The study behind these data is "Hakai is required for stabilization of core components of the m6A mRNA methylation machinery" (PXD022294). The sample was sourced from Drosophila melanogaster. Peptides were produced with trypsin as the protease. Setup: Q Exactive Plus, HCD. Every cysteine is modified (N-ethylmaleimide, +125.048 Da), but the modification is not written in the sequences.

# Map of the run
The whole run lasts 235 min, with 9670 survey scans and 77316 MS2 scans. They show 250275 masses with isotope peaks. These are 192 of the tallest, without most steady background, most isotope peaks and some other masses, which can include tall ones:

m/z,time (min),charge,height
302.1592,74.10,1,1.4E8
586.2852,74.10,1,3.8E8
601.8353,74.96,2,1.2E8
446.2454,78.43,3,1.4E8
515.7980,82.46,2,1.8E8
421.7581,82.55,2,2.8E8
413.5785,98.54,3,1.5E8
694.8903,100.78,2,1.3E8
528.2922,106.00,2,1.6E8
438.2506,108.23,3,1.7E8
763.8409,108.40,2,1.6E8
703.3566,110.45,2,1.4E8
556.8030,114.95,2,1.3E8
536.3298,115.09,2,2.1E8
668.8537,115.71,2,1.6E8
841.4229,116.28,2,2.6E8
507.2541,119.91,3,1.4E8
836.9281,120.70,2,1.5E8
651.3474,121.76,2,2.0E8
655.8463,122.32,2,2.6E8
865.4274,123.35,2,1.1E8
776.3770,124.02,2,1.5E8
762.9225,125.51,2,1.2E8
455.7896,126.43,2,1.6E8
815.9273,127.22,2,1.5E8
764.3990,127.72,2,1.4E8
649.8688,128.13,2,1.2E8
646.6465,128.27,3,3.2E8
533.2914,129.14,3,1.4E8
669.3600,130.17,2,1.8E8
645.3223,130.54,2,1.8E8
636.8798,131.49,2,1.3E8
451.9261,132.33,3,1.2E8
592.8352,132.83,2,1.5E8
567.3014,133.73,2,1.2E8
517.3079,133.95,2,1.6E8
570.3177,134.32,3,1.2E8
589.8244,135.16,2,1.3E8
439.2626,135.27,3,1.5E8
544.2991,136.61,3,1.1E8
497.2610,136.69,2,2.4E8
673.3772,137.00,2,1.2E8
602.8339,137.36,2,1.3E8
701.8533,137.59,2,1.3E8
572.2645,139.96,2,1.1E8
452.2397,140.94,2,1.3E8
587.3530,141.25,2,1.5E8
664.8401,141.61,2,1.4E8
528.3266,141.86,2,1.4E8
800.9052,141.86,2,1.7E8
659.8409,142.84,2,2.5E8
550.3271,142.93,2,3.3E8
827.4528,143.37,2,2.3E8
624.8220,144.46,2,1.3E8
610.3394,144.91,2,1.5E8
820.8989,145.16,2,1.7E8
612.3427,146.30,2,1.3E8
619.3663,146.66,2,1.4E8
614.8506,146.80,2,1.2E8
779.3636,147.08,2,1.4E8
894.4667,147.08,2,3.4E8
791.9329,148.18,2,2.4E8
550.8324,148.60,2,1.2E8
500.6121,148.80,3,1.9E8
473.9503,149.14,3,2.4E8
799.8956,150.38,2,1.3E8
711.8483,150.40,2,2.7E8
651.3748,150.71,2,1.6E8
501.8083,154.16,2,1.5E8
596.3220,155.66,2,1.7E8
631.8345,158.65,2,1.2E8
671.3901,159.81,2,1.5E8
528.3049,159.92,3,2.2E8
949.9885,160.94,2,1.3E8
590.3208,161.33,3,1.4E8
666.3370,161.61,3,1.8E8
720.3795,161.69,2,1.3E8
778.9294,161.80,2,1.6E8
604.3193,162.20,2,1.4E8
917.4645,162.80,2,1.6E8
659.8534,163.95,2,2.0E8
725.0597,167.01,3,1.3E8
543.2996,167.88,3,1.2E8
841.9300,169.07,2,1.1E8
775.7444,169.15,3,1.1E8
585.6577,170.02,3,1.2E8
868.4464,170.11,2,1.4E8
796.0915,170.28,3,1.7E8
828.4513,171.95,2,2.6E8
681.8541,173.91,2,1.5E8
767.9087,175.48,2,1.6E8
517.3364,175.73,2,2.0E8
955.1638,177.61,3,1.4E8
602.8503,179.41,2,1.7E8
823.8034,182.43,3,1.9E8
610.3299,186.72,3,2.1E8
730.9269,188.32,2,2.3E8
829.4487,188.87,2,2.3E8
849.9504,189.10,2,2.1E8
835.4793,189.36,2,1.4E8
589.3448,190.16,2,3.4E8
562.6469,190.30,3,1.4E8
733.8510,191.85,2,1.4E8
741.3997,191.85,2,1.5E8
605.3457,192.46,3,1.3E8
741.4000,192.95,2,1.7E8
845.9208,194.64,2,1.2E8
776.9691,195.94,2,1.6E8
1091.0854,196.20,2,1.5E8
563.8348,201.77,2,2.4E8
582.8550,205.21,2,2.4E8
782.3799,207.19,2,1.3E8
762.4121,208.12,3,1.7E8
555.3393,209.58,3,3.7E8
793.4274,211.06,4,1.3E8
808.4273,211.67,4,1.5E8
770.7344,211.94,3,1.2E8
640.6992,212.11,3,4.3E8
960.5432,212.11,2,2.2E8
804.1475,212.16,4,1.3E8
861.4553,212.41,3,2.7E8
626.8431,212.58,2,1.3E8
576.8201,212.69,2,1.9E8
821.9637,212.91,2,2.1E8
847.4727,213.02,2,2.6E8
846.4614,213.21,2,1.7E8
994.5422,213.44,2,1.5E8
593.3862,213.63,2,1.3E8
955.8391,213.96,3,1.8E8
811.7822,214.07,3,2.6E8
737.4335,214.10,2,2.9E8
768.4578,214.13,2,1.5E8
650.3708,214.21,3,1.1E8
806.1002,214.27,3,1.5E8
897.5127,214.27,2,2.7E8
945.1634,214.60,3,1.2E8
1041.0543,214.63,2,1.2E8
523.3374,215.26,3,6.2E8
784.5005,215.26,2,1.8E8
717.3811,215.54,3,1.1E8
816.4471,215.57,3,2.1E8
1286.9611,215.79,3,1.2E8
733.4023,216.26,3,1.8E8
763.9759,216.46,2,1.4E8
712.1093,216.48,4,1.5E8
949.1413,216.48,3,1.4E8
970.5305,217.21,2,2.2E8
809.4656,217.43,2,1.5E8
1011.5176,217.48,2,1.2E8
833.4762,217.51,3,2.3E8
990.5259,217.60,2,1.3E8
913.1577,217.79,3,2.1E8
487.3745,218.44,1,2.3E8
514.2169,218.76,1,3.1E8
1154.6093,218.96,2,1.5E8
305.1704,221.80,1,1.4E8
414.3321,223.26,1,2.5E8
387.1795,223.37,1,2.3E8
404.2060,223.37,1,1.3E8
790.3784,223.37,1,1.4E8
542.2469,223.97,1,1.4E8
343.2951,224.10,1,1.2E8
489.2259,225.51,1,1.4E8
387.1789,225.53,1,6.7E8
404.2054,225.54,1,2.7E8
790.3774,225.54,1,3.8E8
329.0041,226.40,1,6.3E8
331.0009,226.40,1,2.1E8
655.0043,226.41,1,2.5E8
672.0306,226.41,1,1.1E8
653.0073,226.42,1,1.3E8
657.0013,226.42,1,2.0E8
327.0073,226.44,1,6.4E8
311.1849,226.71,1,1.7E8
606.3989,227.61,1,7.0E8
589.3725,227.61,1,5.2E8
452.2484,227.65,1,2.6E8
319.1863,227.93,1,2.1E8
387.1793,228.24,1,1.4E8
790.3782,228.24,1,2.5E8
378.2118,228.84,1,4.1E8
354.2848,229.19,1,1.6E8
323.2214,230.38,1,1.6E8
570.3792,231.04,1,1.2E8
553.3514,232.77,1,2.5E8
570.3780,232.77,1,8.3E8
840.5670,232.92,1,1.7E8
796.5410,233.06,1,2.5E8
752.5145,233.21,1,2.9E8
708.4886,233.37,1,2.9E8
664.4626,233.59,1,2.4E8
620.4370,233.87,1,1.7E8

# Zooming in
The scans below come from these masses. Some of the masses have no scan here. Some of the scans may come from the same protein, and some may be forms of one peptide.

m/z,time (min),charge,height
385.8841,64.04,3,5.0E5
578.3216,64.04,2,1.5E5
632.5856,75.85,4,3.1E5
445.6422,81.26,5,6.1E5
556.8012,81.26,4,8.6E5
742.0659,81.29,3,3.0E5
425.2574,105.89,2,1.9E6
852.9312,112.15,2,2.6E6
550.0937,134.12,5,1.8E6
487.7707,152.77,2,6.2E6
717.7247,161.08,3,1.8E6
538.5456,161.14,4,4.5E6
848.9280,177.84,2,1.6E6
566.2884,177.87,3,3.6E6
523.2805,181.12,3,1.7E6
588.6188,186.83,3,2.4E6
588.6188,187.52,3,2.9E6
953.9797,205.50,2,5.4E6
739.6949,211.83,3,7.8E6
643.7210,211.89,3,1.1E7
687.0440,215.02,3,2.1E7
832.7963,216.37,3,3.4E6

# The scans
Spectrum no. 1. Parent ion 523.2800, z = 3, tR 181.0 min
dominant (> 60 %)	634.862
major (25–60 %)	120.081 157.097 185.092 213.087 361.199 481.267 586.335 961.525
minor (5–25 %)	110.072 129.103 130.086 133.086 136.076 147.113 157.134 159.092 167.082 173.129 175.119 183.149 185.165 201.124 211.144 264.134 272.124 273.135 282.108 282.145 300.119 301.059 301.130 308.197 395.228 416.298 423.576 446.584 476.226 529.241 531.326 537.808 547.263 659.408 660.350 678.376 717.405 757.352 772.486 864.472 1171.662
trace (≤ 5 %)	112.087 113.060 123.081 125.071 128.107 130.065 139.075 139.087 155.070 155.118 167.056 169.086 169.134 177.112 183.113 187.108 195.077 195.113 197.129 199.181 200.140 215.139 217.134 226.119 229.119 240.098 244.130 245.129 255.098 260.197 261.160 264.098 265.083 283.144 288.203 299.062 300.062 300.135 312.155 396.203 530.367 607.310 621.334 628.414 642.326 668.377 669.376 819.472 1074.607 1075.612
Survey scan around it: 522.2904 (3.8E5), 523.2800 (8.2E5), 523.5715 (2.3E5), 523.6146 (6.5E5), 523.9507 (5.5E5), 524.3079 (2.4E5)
Peak labels:
  175.12 y1 +R
  288.20 y2 +L
  416.30 y3 +K
  531.33 y4 +D
  717.41 y5 +W
  864.47 y6 +F
  961.53 y7 +P
  481.27 y7(2+)
  1074.61 y8 +L
  537.81 y8(2+)
  1171.66 y9 +P
  586.34 y9(2+)
  634.86 y10(2+) +P
  423.58 y10(3+)
  678.38 y11(2+) +S
  213.09 b2 +DP
  300.12 b3 +S
  607.31 b6 +PPL
  200.14 y3-NH3(2+)
  669.38 y11-H2O(2+)
  195.08 b2-H2O
  282.11 b3-H2O
  185.09 a2
  272.12 a3
  183.15 int PL-CO
  195.11 int PP
  211.14 int PL
  217.13 int PF-CO
  244.13 int DK
  245.13 int PF
  264.13 int PSP-H2O
  282.15 int PSP
  308.20 int PPL
  395.23 int SPPL
  112.09 immonium R-NH3
  120.08 immonium F
  159.09 immonium W
  1075.61 y8+i
ID: DPSPPLPFWDKLR
P(correct): 0.99
From: Protein hobbit (hob, Q9VZS7)

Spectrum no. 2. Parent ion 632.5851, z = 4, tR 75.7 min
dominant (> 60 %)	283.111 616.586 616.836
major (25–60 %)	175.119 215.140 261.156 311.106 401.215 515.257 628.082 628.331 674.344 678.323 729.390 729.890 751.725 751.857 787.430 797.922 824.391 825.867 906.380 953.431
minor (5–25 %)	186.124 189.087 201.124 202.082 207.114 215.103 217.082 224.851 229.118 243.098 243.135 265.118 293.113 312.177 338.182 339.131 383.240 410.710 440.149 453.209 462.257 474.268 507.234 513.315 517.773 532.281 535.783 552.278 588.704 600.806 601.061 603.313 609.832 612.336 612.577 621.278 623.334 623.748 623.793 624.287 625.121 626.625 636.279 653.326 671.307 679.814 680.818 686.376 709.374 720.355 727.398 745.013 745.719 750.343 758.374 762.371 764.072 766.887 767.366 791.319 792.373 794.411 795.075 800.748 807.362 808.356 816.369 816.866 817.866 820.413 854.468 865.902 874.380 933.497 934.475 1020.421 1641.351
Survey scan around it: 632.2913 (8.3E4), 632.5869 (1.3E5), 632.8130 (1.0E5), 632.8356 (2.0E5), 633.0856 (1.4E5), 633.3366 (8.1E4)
Peak labels:
  513.32 y8(2+)
  729.39 y12(2+)
  797.92 y13(2+) +H
  532.28 y13(3+)
  854.47 y14(2+) +L
  820.41 b6
  410.71 b6(2+)
  933.50 b7 +L
  535.78 b8(2+) +H
  751.86 b12(2+)
  751.73 b18(3+)
  794.41 b19(3+) +Q
  674.34 b5-H2O
  616.59 parent-CH4SO(4+)
  628.08 parent-H2O(4+)
  628.33 parent-NH3(4+)
  616.84 parent-CH4SO(4+)+i
  729.89 y12(2+)+i
ID: M(ox)RFQLQLHSTEDQKRPIQQK
P(correct): 0.35
Could also be: another sequence or form (0.65)
From: Protein hobbit (hob, Q9VZS7), if the peptide is right

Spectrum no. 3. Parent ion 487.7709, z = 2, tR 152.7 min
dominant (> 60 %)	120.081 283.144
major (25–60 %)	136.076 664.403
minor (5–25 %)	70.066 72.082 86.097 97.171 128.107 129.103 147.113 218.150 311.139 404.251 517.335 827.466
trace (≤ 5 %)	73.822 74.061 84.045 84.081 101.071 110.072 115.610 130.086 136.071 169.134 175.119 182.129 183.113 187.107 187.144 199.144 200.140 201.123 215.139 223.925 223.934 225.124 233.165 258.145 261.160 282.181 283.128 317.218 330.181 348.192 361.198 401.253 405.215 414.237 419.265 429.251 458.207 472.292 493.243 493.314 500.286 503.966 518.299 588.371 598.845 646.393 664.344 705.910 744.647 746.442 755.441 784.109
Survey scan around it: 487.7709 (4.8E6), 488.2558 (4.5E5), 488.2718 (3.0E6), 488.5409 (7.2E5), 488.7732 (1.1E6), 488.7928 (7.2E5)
Peak labels:
  147.11 y1 +K
  218.15 y2 +A
  317.22 y3 +V
  404.25 y4 +S
  517.34 y5 +L
  664.40 y6 +F
  827.47 y7 +Y
  414.24 y7(2+)
  311.14 b2 +FY
  458.21 b3 +F
  129.10 y1-H2O
  130.09 y1-NH3
  200.14 y2-H2O
  201.12 y2-NH3
  646.39 y6-H2O
  283.14 a2
  187.11 int SV
  233.17 int FL-CO
  258.15 int SVA
  261.16 int FL
  330.18 int FLS-H2O
  348.19 int FLS
  72.08 immonium V
  84.08 immonium K-NH3
  86.10 immonium L/I
  120.08 immonium F
  136.08 immonium Y
ID: FYFLSVAK
P(correct): 0.99
From: Protein hobbit (hob, Q9VZS7)

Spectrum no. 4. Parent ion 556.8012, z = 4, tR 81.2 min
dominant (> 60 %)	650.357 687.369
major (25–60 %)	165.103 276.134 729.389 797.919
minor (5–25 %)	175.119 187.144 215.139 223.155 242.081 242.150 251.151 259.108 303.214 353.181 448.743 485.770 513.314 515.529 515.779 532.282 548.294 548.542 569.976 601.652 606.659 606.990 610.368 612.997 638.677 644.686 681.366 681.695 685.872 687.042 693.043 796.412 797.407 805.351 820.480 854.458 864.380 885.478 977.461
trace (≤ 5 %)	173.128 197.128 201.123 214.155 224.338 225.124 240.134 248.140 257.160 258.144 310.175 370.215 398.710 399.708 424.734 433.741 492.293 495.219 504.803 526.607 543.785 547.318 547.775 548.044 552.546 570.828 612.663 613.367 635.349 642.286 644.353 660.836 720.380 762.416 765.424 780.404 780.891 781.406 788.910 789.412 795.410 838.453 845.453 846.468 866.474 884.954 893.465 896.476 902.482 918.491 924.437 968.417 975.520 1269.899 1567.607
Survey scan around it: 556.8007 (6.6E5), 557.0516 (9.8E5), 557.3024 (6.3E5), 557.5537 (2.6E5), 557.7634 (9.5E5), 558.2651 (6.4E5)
Peak labels:
  613.37 y5
  257.16 y6(3+) +R
  513.31 y8(2+) +QK
  570.83 y9(2+) +D
  635.35 y10(2+) +E
  685.87 y11(2+) +T
  729.39 y12(2+) +S
  797.92 y13(2+) +H
  532.28 y13(3+)
  569.98 y14(3+) +L
  918.49 y15(2+) +Q
  612.66 y15(3+)
  650.36 y16(3+) +L
  693.04 y17(3+) +Q
  276.13 b2 +FQ
  854.46 b7
  975.52 b16(2+)
  258.14 y2-NH3
  504.80 y8-NH3(2+)
  720.38 y12-H2O(2+)
  788.91 y13-H2O(2+)
  789.41 y13-NH3(2+)
  845.45 y14-H2O(2+)
  259.11 b2-NH3
  797.41 b13-H2O(2+)
  902.48 b15-H2O(2+)
  248.14 a2
  552.55 parent-NH3(4+)
  214.16 int QL-CO
  242.15 int QL
  492.29 int LQLH
  613.00 y15(3+)+i
ID: FQLQLHSTEDQKRPIQQK
P(correct): 0.99
From: Protein hobbit (hob, Q9VZS7)
Probably co-isolated: HIDEFYYK, 2+, precursor 557.76. Ions: b2 251.15, y2 310.18, b4 495.22, b5 642.29, b6 805.35, y6 864.38, b7 968.42, y7 977.46

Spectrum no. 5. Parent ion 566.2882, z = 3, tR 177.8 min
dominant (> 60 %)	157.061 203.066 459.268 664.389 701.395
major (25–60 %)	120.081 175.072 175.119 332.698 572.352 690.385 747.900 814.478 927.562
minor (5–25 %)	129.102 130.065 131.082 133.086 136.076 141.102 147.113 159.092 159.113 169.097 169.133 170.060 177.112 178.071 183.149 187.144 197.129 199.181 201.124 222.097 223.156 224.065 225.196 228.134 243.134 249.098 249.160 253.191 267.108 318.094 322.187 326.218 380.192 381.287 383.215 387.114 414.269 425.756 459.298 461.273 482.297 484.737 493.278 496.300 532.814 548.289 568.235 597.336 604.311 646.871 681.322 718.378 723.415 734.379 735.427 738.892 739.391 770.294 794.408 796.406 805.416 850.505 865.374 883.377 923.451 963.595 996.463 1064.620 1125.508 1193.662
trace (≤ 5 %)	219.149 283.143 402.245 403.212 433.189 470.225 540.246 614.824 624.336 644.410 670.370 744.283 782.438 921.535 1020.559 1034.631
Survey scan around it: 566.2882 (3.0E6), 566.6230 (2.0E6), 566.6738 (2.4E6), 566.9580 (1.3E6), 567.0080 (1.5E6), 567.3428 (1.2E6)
Peak labels:
  175.12 y1 +R
  402.25 y3 +NI
  459.27 y4 +G
  572.35 y5 +L
  701.40 y6 +E
  814.48 y7 +L
  927.56 y8 +L
  1064.62 y9 +H
  532.81 y9(2+)
  1193.66 y10 +E
  597.34 y10(2+)
  646.87 y11(2+) +V
  690.39 y12(2+) +S
  747.90 y13(2+) +D
  805.42 y14(2+) +D
  203.07 b2 +SD
  318.09 b3 +D
  770.29 b7
  883.38 b8 +L
  996.46 b9 +L
  1125.51 b10 +E
  738.89 y13-H2O(2+)
  739.39 y13-NH3(2+)
  796.41 y14-H2O(2+)
  387.11 b4-H2O
  865.37 b8-H2O
  433.19 b8-H2O(2+)
  175.07 a2
  228.13 int NI
  243.13 int LE
  249.10 int EH-H2O
  267.11 int EH
  380.19 int EHL
  493.28 int EHLL
ID: SDDSVEHLLELGNIR
P(correct): 0.99
From: Protein hobbit (hob, Q9VZS7)

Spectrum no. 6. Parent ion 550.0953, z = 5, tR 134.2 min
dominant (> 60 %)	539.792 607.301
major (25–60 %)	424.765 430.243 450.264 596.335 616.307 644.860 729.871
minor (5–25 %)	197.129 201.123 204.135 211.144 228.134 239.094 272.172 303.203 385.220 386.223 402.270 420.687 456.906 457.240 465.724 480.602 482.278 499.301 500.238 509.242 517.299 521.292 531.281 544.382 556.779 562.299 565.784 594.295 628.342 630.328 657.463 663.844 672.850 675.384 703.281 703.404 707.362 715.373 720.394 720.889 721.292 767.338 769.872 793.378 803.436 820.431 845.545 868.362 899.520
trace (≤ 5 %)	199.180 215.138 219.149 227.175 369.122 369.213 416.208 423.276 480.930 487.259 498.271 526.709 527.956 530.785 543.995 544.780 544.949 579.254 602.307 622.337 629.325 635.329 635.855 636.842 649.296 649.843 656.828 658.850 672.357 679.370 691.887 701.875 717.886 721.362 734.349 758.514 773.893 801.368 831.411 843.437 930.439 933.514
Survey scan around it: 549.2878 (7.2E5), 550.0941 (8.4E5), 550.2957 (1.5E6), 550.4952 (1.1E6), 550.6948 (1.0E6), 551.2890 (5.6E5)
Peak labels:
  272.17 y2 +PR
  424.77 y7(2+)
  482.28 y8(2+) +D
  539.79 y9(2+) +D
  596.34 y10(2+) +I
  644.86 y11(2+) +P
  430.24 y11(3+)
  701.88 y12(2+) +N
  793.38 b7
  930.44 b8 +H
  465.72 b8(2+)
  509.24 b9(2+) +S
  565.78 b10(2+) +L
  616.31 b11(2+) +T
  672.85 b12(2+) +L
  729.87 b13(2+) +N
  530.79 y9-H2O(2+)
  531.28 y9-NH3(2+)
  635.86 y11-H2O(2+)
  500.24 b9-H2O(2+)
  556.78 b10-H2O(2+)
  607.30 b11-H2O(2+)
  663.84 b12-H2O(2+)
  721.36 b13-NH3(2+)
  197.13 int LT-H2O
  199.18 int LI-CO
  201.12 int SL
  211.14 int PI
  215.14 int LT
  227.18 int LI
  228.13 int LN
ID: RVSFSSEHSLTLNPIDDGLIHRPR
P(correct): 0.99
From: Protein hobbit (hob, Q9VZS7)

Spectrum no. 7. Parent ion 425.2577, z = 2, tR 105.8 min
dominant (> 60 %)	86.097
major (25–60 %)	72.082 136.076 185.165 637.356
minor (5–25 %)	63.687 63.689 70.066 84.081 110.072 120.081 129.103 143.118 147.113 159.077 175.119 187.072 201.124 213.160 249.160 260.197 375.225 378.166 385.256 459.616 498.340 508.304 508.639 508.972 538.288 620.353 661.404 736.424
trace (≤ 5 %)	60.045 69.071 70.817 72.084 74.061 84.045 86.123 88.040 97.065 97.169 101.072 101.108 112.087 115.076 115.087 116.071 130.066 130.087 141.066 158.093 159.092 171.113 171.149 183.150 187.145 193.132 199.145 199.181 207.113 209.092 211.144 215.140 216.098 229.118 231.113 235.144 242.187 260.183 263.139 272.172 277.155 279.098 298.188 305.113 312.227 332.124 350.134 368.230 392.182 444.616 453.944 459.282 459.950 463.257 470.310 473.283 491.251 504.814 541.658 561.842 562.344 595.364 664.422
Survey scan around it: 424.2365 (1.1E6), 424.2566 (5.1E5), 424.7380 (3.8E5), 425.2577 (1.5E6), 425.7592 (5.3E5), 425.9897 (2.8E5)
Peak labels:
  147.11 y1 +K
  260.20 y2 +L
  375.23 y3 +D
  538.29 y4 +Y
  637.36 y5 +V
  736.42 y6 +V
  213.16 b2 +LV
  312.23 b3 +V
  129.10 y1-H2O
  130.09 y1-NH3
  242.19 y2-H2O
  185.17 a2
  171.15 int VV-CO
  199.15 int VV
  201.12 int DL-CO
  229.12 int DL
  235.14 int VY-CO
  263.14 int VY
  279.10 int YD
  378.17 int VYD
  392.18 int YDL
  491.25 int VYDL
  72.08 immonium V
  84.08 immonium K-NH3
  86.10 immonium L/I
  88.04 immonium D
  101.11 immonium K
  136.08 immonium Y
ID: LVVYDLK
P(correct): 0.98
From: Protein hobbit (hob, Q9VZS7) (or a close relative)

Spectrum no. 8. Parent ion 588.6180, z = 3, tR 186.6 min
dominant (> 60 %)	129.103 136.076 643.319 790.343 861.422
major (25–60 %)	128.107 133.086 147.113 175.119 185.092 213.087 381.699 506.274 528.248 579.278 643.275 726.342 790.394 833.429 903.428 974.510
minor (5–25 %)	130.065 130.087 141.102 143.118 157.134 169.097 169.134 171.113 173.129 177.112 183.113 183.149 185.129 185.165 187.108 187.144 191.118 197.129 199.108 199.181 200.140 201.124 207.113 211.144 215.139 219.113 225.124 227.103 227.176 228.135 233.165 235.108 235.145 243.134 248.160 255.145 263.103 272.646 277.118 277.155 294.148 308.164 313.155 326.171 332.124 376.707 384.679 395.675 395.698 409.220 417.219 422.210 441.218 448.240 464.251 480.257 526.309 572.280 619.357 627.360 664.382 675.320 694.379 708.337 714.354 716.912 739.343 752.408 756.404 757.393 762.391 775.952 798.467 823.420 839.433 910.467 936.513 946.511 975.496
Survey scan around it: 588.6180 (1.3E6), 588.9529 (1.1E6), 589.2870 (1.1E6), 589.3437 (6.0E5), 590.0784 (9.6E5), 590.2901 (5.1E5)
Peak labels:
  147.11 y1 +K
  294.15 y2 +M(ox)
  441.22 y3 +F
  528.25 y4 +S
  643.28 y5 +D
  790.34 y6 +F
  395.68 y6(2+)
  903.43 y7 +L
  572.28 b5
  643.32 b6 +A
  395.70 b7(2+) +F
  861.42 b8 +A
  974.51 b9 +L
  129.10 y1-H2O
  130.09 y1-NH3
  277.12 y2-NH3
  464.25 y4-CH4SO
  579.28 y5-CH4SO
  726.34 y6-CH4SO
  839.43 y7-CH4SO
  910.47 y8-CH4SO
  313.16 b6-H2O(2+)
  422.21 b8-H2O(2+)
  833.43 a8
  946.51 a9
ID: SNRDVAFALFDSFM(ox)K
P(correct): 0.99
From: Protein hobbit (hob, Q9VZS7)

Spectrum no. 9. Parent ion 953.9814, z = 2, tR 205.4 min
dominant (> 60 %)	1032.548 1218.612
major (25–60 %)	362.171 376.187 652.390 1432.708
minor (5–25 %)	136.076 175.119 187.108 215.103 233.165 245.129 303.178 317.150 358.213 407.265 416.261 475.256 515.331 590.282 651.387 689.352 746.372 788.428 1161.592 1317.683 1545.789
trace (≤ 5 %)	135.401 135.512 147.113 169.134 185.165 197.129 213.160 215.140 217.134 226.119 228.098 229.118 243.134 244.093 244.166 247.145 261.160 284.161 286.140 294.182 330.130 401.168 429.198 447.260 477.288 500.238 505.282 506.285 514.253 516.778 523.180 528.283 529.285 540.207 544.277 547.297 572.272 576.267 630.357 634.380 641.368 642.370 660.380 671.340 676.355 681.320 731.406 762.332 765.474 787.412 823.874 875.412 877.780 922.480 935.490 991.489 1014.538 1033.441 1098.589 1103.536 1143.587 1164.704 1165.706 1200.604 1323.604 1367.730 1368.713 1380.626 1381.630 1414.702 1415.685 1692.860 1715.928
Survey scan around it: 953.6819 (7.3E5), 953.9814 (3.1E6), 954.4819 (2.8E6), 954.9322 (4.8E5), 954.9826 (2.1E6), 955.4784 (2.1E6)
Peak labels:
  175.12 y1 +R
  303.18 y2 +Q
  416.26 y3 +I
  515.33 y4 +V
  630.36 y5 +D
  731.41 y6 +T
  788.43 y7 +G
  935.49 y8 +F
  1032.55 y9 +P
  516.78 y9(2+)
  1161.59 y10 +E
  1218.61 y11 +G
  1317.68 y12 +V
  1432.71 y13 +D
  1545.79 y14 +I
  1692.86 y15 +F
  215.10 b2 +DV
  362.17 b3 +F
  475.26 b4 +I
  590.28 b5 +D
  689.35 b6 +V
  746.37 b7 +G
  875.41 b8 +E
  1014.54 y9-H2O
  1143.59 y10-H2O
  1200.60 y11-H2O
  1414.70 y13-H2O
  1415.69 y13-NH3
  572.27 b5-H2O
  671.34 b6-H2O
  187.11 a2
  447.26 a4
  185.17 int VI-CO
  213.16 int VI
  217.13 int PF-CO
  229.12 int ID
  233.17 int FI-CO
  245.13 int PF
  247.15 int VF
  261.16 int FI
  286.14 int VGE
  376.19 int FID
  401.17 int DVGE
ID: DVFIDVGEPFGTDVIQR
P(correct): 0.99
From: Protein hobbit (hob, Q9VZS7)

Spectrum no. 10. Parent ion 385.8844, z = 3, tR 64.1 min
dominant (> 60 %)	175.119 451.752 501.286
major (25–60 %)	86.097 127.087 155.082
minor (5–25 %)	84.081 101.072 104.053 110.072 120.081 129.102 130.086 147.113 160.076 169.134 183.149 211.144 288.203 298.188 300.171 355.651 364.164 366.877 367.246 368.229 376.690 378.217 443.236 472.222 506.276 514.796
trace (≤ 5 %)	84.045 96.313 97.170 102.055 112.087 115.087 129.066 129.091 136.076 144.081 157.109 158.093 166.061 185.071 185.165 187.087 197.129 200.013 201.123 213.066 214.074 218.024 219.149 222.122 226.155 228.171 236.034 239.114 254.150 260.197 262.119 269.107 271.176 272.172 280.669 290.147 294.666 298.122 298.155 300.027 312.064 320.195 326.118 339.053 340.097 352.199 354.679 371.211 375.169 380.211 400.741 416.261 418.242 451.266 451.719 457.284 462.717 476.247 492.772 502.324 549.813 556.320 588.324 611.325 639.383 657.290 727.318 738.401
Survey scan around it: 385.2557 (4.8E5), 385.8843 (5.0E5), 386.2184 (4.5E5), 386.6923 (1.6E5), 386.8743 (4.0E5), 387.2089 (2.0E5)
Peak labels:
  175.12 y1 +R
  272.17 y2 +P
  378.22 y6(2+)
  451.75 y7(2+) +F
  501.29 y8(2+) +V
  549.81 y9(2+) +P
  366.88 y9(3+)
  155.08 b2 +GP
  254.15 b3 +V
  157.11 y1-H2O
  158.09 y1-NH3
  738.40 y6-NH3
  443.24 y7-NH3(2+)
  492.77 y8-NH3(2+)
  127.09 a2
  226.16 a3
  380.21 parent-NH3(3+)
  169.13 int PV-CO
  197.13 int PV
  262.12 int FN
  112.09 immonium R-NH3
  120.08 immonium F
ID: GPVFNNVRPR
P(correct): 0.98
From: Protein hobbit (hob, Q9VZS7)

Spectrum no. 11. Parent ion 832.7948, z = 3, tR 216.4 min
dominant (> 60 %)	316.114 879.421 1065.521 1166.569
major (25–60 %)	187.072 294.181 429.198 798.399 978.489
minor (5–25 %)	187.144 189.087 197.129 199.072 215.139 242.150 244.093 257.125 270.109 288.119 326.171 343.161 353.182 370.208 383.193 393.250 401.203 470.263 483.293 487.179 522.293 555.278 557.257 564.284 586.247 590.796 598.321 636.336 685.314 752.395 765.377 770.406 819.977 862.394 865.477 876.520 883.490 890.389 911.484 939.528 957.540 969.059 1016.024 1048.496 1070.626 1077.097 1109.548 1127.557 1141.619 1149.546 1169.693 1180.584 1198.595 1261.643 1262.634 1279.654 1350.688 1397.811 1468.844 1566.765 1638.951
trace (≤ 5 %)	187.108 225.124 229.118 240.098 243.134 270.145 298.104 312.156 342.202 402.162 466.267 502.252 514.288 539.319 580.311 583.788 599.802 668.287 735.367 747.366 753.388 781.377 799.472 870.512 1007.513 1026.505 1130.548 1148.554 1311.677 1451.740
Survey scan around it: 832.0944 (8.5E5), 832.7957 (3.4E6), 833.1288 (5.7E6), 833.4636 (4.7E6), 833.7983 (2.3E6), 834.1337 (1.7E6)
Peak labels:
  539.32 y4
  799.47 y6 +FL
  870.51 y7 +A
  957.54 y8 +S
  1070.63 y9 +L
  1169.69 y10 +V
  1397.81 y12 +DL
  1468.84 y13 +A
  1638.95 y15 +GI
  819.98 y15(2+)
  876.52 y16(2+) +I
  969.06 y18(2+) +GQ
  1077.10 y20(2+) +TD
  1141.62 y21(2+) +E
  215.14 b2 +LT
  522.29 y4-NH3
  939.53 y8-H2O
  197.13 b2-H2O
  326.17 b3-H2O
  187.14 a2
ID: LTETDGQIGIADLVLSAFLYTKK
P(correct): 0.99
From: Protein hobbit (hob, Q9VZS7)

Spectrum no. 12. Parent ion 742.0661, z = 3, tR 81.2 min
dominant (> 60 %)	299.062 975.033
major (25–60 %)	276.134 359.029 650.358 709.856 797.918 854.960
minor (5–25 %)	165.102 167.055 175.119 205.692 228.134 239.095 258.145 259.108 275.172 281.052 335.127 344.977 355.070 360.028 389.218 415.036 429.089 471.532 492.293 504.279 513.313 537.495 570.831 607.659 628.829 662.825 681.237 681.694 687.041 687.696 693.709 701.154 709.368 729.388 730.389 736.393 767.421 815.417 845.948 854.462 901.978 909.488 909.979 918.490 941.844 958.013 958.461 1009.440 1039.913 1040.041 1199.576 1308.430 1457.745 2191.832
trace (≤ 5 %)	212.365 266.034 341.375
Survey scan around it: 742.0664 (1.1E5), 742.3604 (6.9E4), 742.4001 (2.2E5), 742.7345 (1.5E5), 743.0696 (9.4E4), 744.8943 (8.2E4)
The same neutral mass as scan 4, at another charge and at about the same time. Recurring here: scan 4's b2, b7, y8(2+), y9(2+), y12(2+), y13(2+), y15(2+) and y16(3+).
Peak labels:
  275.17 y2 +QK
  513.31 y8(2+)
  570.83 y9(2+) +D
  729.39 y12(2+) +STE
  797.92 y13(2+) +H
  918.49 y15(2+) +QL
  975.03 y16(2+) +L
  650.36 y16(3+)
  276.13 b2 +FQ
  389.22 b3 +L
  767.42 b6 +QLH
  854.46 b7 +S
  1199.58 b10 +TED
  258.15 y2-NH3
  909.49 y15-H2O(2+)
  909.98 y15-NH3(2+)
  259.11 b2-NH3
  845.95 b14-H2O(2+)
  736.39 parent-NH3(3+)
  492.29 int LQLH
ID: FQLQLHSTEDQKRPIQQK
P(correct): 0.90
From: Protein hobbit (hob, Q9VZS7)

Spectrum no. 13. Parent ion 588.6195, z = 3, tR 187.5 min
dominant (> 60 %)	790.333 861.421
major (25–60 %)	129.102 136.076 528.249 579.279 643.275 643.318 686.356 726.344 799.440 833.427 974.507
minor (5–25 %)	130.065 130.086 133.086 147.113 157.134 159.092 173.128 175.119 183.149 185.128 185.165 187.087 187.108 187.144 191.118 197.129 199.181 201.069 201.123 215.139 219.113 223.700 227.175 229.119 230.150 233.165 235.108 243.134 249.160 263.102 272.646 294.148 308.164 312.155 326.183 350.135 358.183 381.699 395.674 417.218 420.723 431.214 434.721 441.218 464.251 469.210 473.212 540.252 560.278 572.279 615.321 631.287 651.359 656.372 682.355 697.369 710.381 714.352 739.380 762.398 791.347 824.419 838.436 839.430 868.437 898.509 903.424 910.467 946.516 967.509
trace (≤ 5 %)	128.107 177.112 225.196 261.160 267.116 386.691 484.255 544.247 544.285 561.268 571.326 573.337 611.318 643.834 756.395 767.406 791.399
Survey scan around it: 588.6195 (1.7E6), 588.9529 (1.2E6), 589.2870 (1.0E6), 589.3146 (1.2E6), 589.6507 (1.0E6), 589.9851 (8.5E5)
The same precursor as scan 8. The peaks in common include scan 8's b9, y1, y2, y3, y4, y5, y6(2+) and y7.
Peak labels:
  147.11 y1 +K
  294.15 y2 +M(ox)
  441.22 y3 +F
  528.25 y4 +S
  643.28 y5 +D
  395.67 y6(2+) +F
  903.42 y7 +L
  561.27 y9(2+) +FA
  358.18 b3 +SNR
  473.21 b4 +D
  572.28 b5 +V
  643.32 b6 +A
  861.42 b8 +FA
  431.21 b8(2+)
  974.51 b9 +L
  129.10 y1-H2O
  130.09 y1-NH3
  230.15 y2-CH4SO
  464.25 y4-CH4SO
  579.28 y5-CH4SO
  726.34 y6-CH4SO
  839.43 y7-CH4SO
  910.47 y8-CH4SO
  386.69 b7-H2O(2+)
  544.29 a5
  615.32 a6
  833.43 a8
  946.52 a9
  350.14 int FDS
ID: SNRDVAFALFDSFM(ox)K
P(correct): 0.99
From: Protein hobbit (hob, Q9VZS7)

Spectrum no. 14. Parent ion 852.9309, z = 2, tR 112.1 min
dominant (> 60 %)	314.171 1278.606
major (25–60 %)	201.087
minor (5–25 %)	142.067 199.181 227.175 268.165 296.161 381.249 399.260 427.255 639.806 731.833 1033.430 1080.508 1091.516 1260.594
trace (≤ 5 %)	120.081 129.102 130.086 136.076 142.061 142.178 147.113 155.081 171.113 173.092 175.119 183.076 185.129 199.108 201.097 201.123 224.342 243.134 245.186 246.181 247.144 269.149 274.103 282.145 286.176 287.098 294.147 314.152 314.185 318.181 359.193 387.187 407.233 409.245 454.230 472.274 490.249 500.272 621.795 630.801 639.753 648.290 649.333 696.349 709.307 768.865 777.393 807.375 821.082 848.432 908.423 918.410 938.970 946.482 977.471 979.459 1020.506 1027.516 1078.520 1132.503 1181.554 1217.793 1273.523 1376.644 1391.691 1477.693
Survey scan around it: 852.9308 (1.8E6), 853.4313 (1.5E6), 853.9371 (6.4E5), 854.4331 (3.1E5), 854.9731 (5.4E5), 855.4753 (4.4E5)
Peak labels:
  147.11 y1 +K
  246.18 y2 +V
  490.25 y4 +ED
  807.38 y7 +STE
  908.42 y8 +T
  979.46 y9 +A
  1080.51 y10 +T
  1181.55 y11 +T
  1278.61 y12 +P
  639.81 y12(2+)
  1391.69 y13 +I
  696.35 y13(2+)
  201.09 b2 +EA
  314.17 b3 +L
  427.26 b4 +I
  129.10 y1-H2O
  130.09 y1-NH3
  1260.59 y12-H2O
  630.80 y12-H2O(2+)
  183.08 b2-H2O
  296.16 b3-H2O
  409.25 b4-H2O
  173.09 a2
  286.18 a3
  399.26 a4
  171.11 int PT-CO
  185.13 int AL
  199.11 int PT
  199.18 int LI-CO
  227.18 int LI
ID: EALIPTTATSTEEDVK
P(correct): 0.99
From: Protein hobbit (hob, Q9VZS7)

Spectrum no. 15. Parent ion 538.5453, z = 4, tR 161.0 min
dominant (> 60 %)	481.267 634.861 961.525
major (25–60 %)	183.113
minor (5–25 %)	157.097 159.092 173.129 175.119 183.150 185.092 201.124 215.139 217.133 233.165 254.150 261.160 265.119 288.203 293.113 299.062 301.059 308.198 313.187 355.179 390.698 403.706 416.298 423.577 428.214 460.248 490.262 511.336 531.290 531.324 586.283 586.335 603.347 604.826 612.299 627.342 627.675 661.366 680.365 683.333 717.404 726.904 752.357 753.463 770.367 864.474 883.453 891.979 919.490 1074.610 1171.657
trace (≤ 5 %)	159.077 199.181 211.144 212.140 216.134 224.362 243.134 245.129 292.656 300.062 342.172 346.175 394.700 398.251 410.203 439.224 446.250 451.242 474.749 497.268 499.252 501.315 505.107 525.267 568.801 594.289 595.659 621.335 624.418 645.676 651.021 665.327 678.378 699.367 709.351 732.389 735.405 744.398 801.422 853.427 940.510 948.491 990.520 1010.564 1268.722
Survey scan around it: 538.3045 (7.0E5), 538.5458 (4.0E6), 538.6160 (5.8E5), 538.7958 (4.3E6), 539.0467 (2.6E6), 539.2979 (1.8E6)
Against scan 1, this peptide measures about 583.33 Da heavier. Shared peaks include scan 1's y7, y7(2+), y8, y9, y9(2+), y10(2+), y10(3+) and y11(2+). Moved by the same mass: scan 1's b3 to 883.45 (b9 here).
Peak labels:
  175.12 y1 +R
  288.20 y2 +L
  416.30 y3 +K
  531.32 y4 +D
  717.40 y5 +W
  864.47 y6 +F
  961.53 y7 +P
  481.27 y7(2+)
  1074.61 y8 +L
  1171.66 y9 +P
  586.34 y9(2+)
  1268.72 y10 +P
  634.86 y10(2+)
  423.58 y10(3+)
  678.38 y11(2+) +S
  726.90 y12(2+) +P
  891.98 y15(2+) +SKD
  940.51 y16(2+) +P
  627.34 y16(3+)
  651.02 y17(3+) +A
  201.12 b2 +IS
  699.37 b7
  883.45 b9 +PS
  183.11 b2-H2O
  254.15 b3-H2O
  173.13 a2
  157.10 int PS-CO
  159.08 int SA
  183.15 int PL-CO
  185.09 int PS
  211.14 int PL
  216.13 int SK
  217.13 int PF-CO
  245.13 int PF
  308.20 int PPL
  313.19 int PSK
  428.21 int PSKD
  525.27 int PSKDP
  612.30 int PSKDPS
  159.09 immonium W
  627.68 y16(3+)+i
ID: ISAPSKDPSPPLPFWDKLR
P(correct): 0.99
From: Protein hobbit (hob, Q9VZS7)
Probably co-isolated: YELFIFGNEPTKR, 3+, precursor 538.62. Ions: b2 293.11, y4 501.32, y6 744.40, y7 801.42, y8 948.49

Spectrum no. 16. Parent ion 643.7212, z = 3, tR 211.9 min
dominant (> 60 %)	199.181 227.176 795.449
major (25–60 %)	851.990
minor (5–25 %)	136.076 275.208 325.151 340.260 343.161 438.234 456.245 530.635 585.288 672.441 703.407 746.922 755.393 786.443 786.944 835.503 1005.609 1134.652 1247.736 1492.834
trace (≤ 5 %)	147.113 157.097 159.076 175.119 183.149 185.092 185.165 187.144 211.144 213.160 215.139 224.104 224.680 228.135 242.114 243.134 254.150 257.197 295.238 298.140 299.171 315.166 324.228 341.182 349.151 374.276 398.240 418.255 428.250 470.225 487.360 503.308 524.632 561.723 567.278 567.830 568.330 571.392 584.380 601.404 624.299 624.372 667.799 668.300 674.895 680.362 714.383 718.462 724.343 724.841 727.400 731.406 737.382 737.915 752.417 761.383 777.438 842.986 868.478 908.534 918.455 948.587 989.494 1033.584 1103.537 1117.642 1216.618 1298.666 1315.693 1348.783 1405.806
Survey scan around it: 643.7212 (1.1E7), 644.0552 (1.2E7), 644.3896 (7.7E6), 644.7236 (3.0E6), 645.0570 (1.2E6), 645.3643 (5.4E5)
Peak labels:
  147.11 y1 +K
  275.21 y2 +K
  374.28 y3 +V
  487.36 y4 +L
  601.40 y5 +N
  672.44 y6 +A
  835.50 y7 +Y
  418.26 y7(2+)
  948.59 y8 +L
  1005.61 y9 +G
  503.31 y9(2+)
  1134.65 y10 +E
  567.83 y10(2+)
  1247.74 y11 +I
  624.37 y11(2+)
  1348.78 y12 +T
  674.90 y12(2+)
  1405.81 y13 +G
  703.41 y13(2+)
  1492.83 y14 +S
  746.92 y14(2+)
  795.45 y15(2+) +P
  530.64 y15(3+)
  851.99 y16(2+) +L
  568.33 y16(3+)
  908.53 y17(2+) +L
  227.18 b2 +LL
  340.26 b3 +L
  257.20 y2-H2O
  584.38 y5-NH3
  737.92 y14-H2O(2+)
  786.44 y15-H2O(2+)
  842.99 y16-H2O(2+)
  199.18 a2
  157.10 int PS-CO
  159.08 int GT
  183.15 int LP-CO
  185.09 int PS
  185.17 int LV-CO
  187.14 int TI-CO
  211.14 int LP
  213.16 int LV
  215.14 int TI
  224.10 int PSG-H2O
  228.14 int NL
  242.11 int PSG
  243.13 int IE
  299.17 int ANL
  324.23 int LLP
  343.16 int PSGT
  349.15 int YAN
  398.24 int ANLV
  456.25 int PSGTI
  585.29 int PSGTIE
  136.08 immonium Y
  786.94 y15-H2O(2+)+i
ID: LLLPSGTIEGLYANLVKK
P(correct): 0.99
From: Protein hobbit (hob, Q9VZS7)

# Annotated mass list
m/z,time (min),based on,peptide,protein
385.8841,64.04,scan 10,GPVFNNVRPR,hob
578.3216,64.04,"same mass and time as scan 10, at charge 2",GPVFNNVRPR,hob
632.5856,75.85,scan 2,M(ox)RFQLQLHSTEDQKRPIQQK (only a guess),"hob, if the peptide is right"
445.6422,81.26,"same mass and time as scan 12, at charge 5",FQLQLHSTEDQKRPIQQK,hob
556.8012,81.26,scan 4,FQLQLHSTEDQKRPIQQK,hob
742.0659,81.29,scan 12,FQLQLHSTEDQKRPIQQK,hob
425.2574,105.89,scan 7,LVVYDLK,hob (or a close relative)
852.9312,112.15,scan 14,EALIPTTATSTEEDVK,hob
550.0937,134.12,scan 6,RVSFSSEHSLTLNPIDDGLIHRPR,hob
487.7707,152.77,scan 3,FYFLSVAK,hob
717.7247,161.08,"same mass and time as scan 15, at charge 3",ISAPSKDPSPPLPFWDKLR,hob
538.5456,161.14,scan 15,ISAPSKDPSPPLPFWDKLR,hob
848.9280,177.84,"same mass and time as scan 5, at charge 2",SDDSVEHLLELGNIR,hob
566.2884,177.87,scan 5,SDDSVEHLLELGNIR,hob
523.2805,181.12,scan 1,DPSPPLPFWDKLR,hob
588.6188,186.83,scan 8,SNRDVAFALFDSFM(ox)K,hob
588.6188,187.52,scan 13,SNRDVAFALFDSFM(ox)K,hob
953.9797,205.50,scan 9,DVFIDVGEPFGTDVIQR,hob
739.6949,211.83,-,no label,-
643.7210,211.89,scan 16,LLLPSGTIEGLYANLVKK,hob
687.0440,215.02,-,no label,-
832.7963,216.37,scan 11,LTETDGQIGIADLVLSAFLYTKK,hob

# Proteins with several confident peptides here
- Scans 1, 3, 4, 5, 6, 7, 8, 9, 10, 11, 12, 13, 14, 15 and 16: 13 peptides of Protein hobbit (hob, Q9VZS7). These scans cover residues 967-984, 1102-1118, 1158-1176, 1348-1357, 1397-1420, 1466-1473, 1479-1494, 1504-1510, 1516-1530, 1867-1884, 1987-2009 and 2012-2026 of its 2300 residues. 1 of the peptides could also come from a close relative. Scan 2 may belong here too.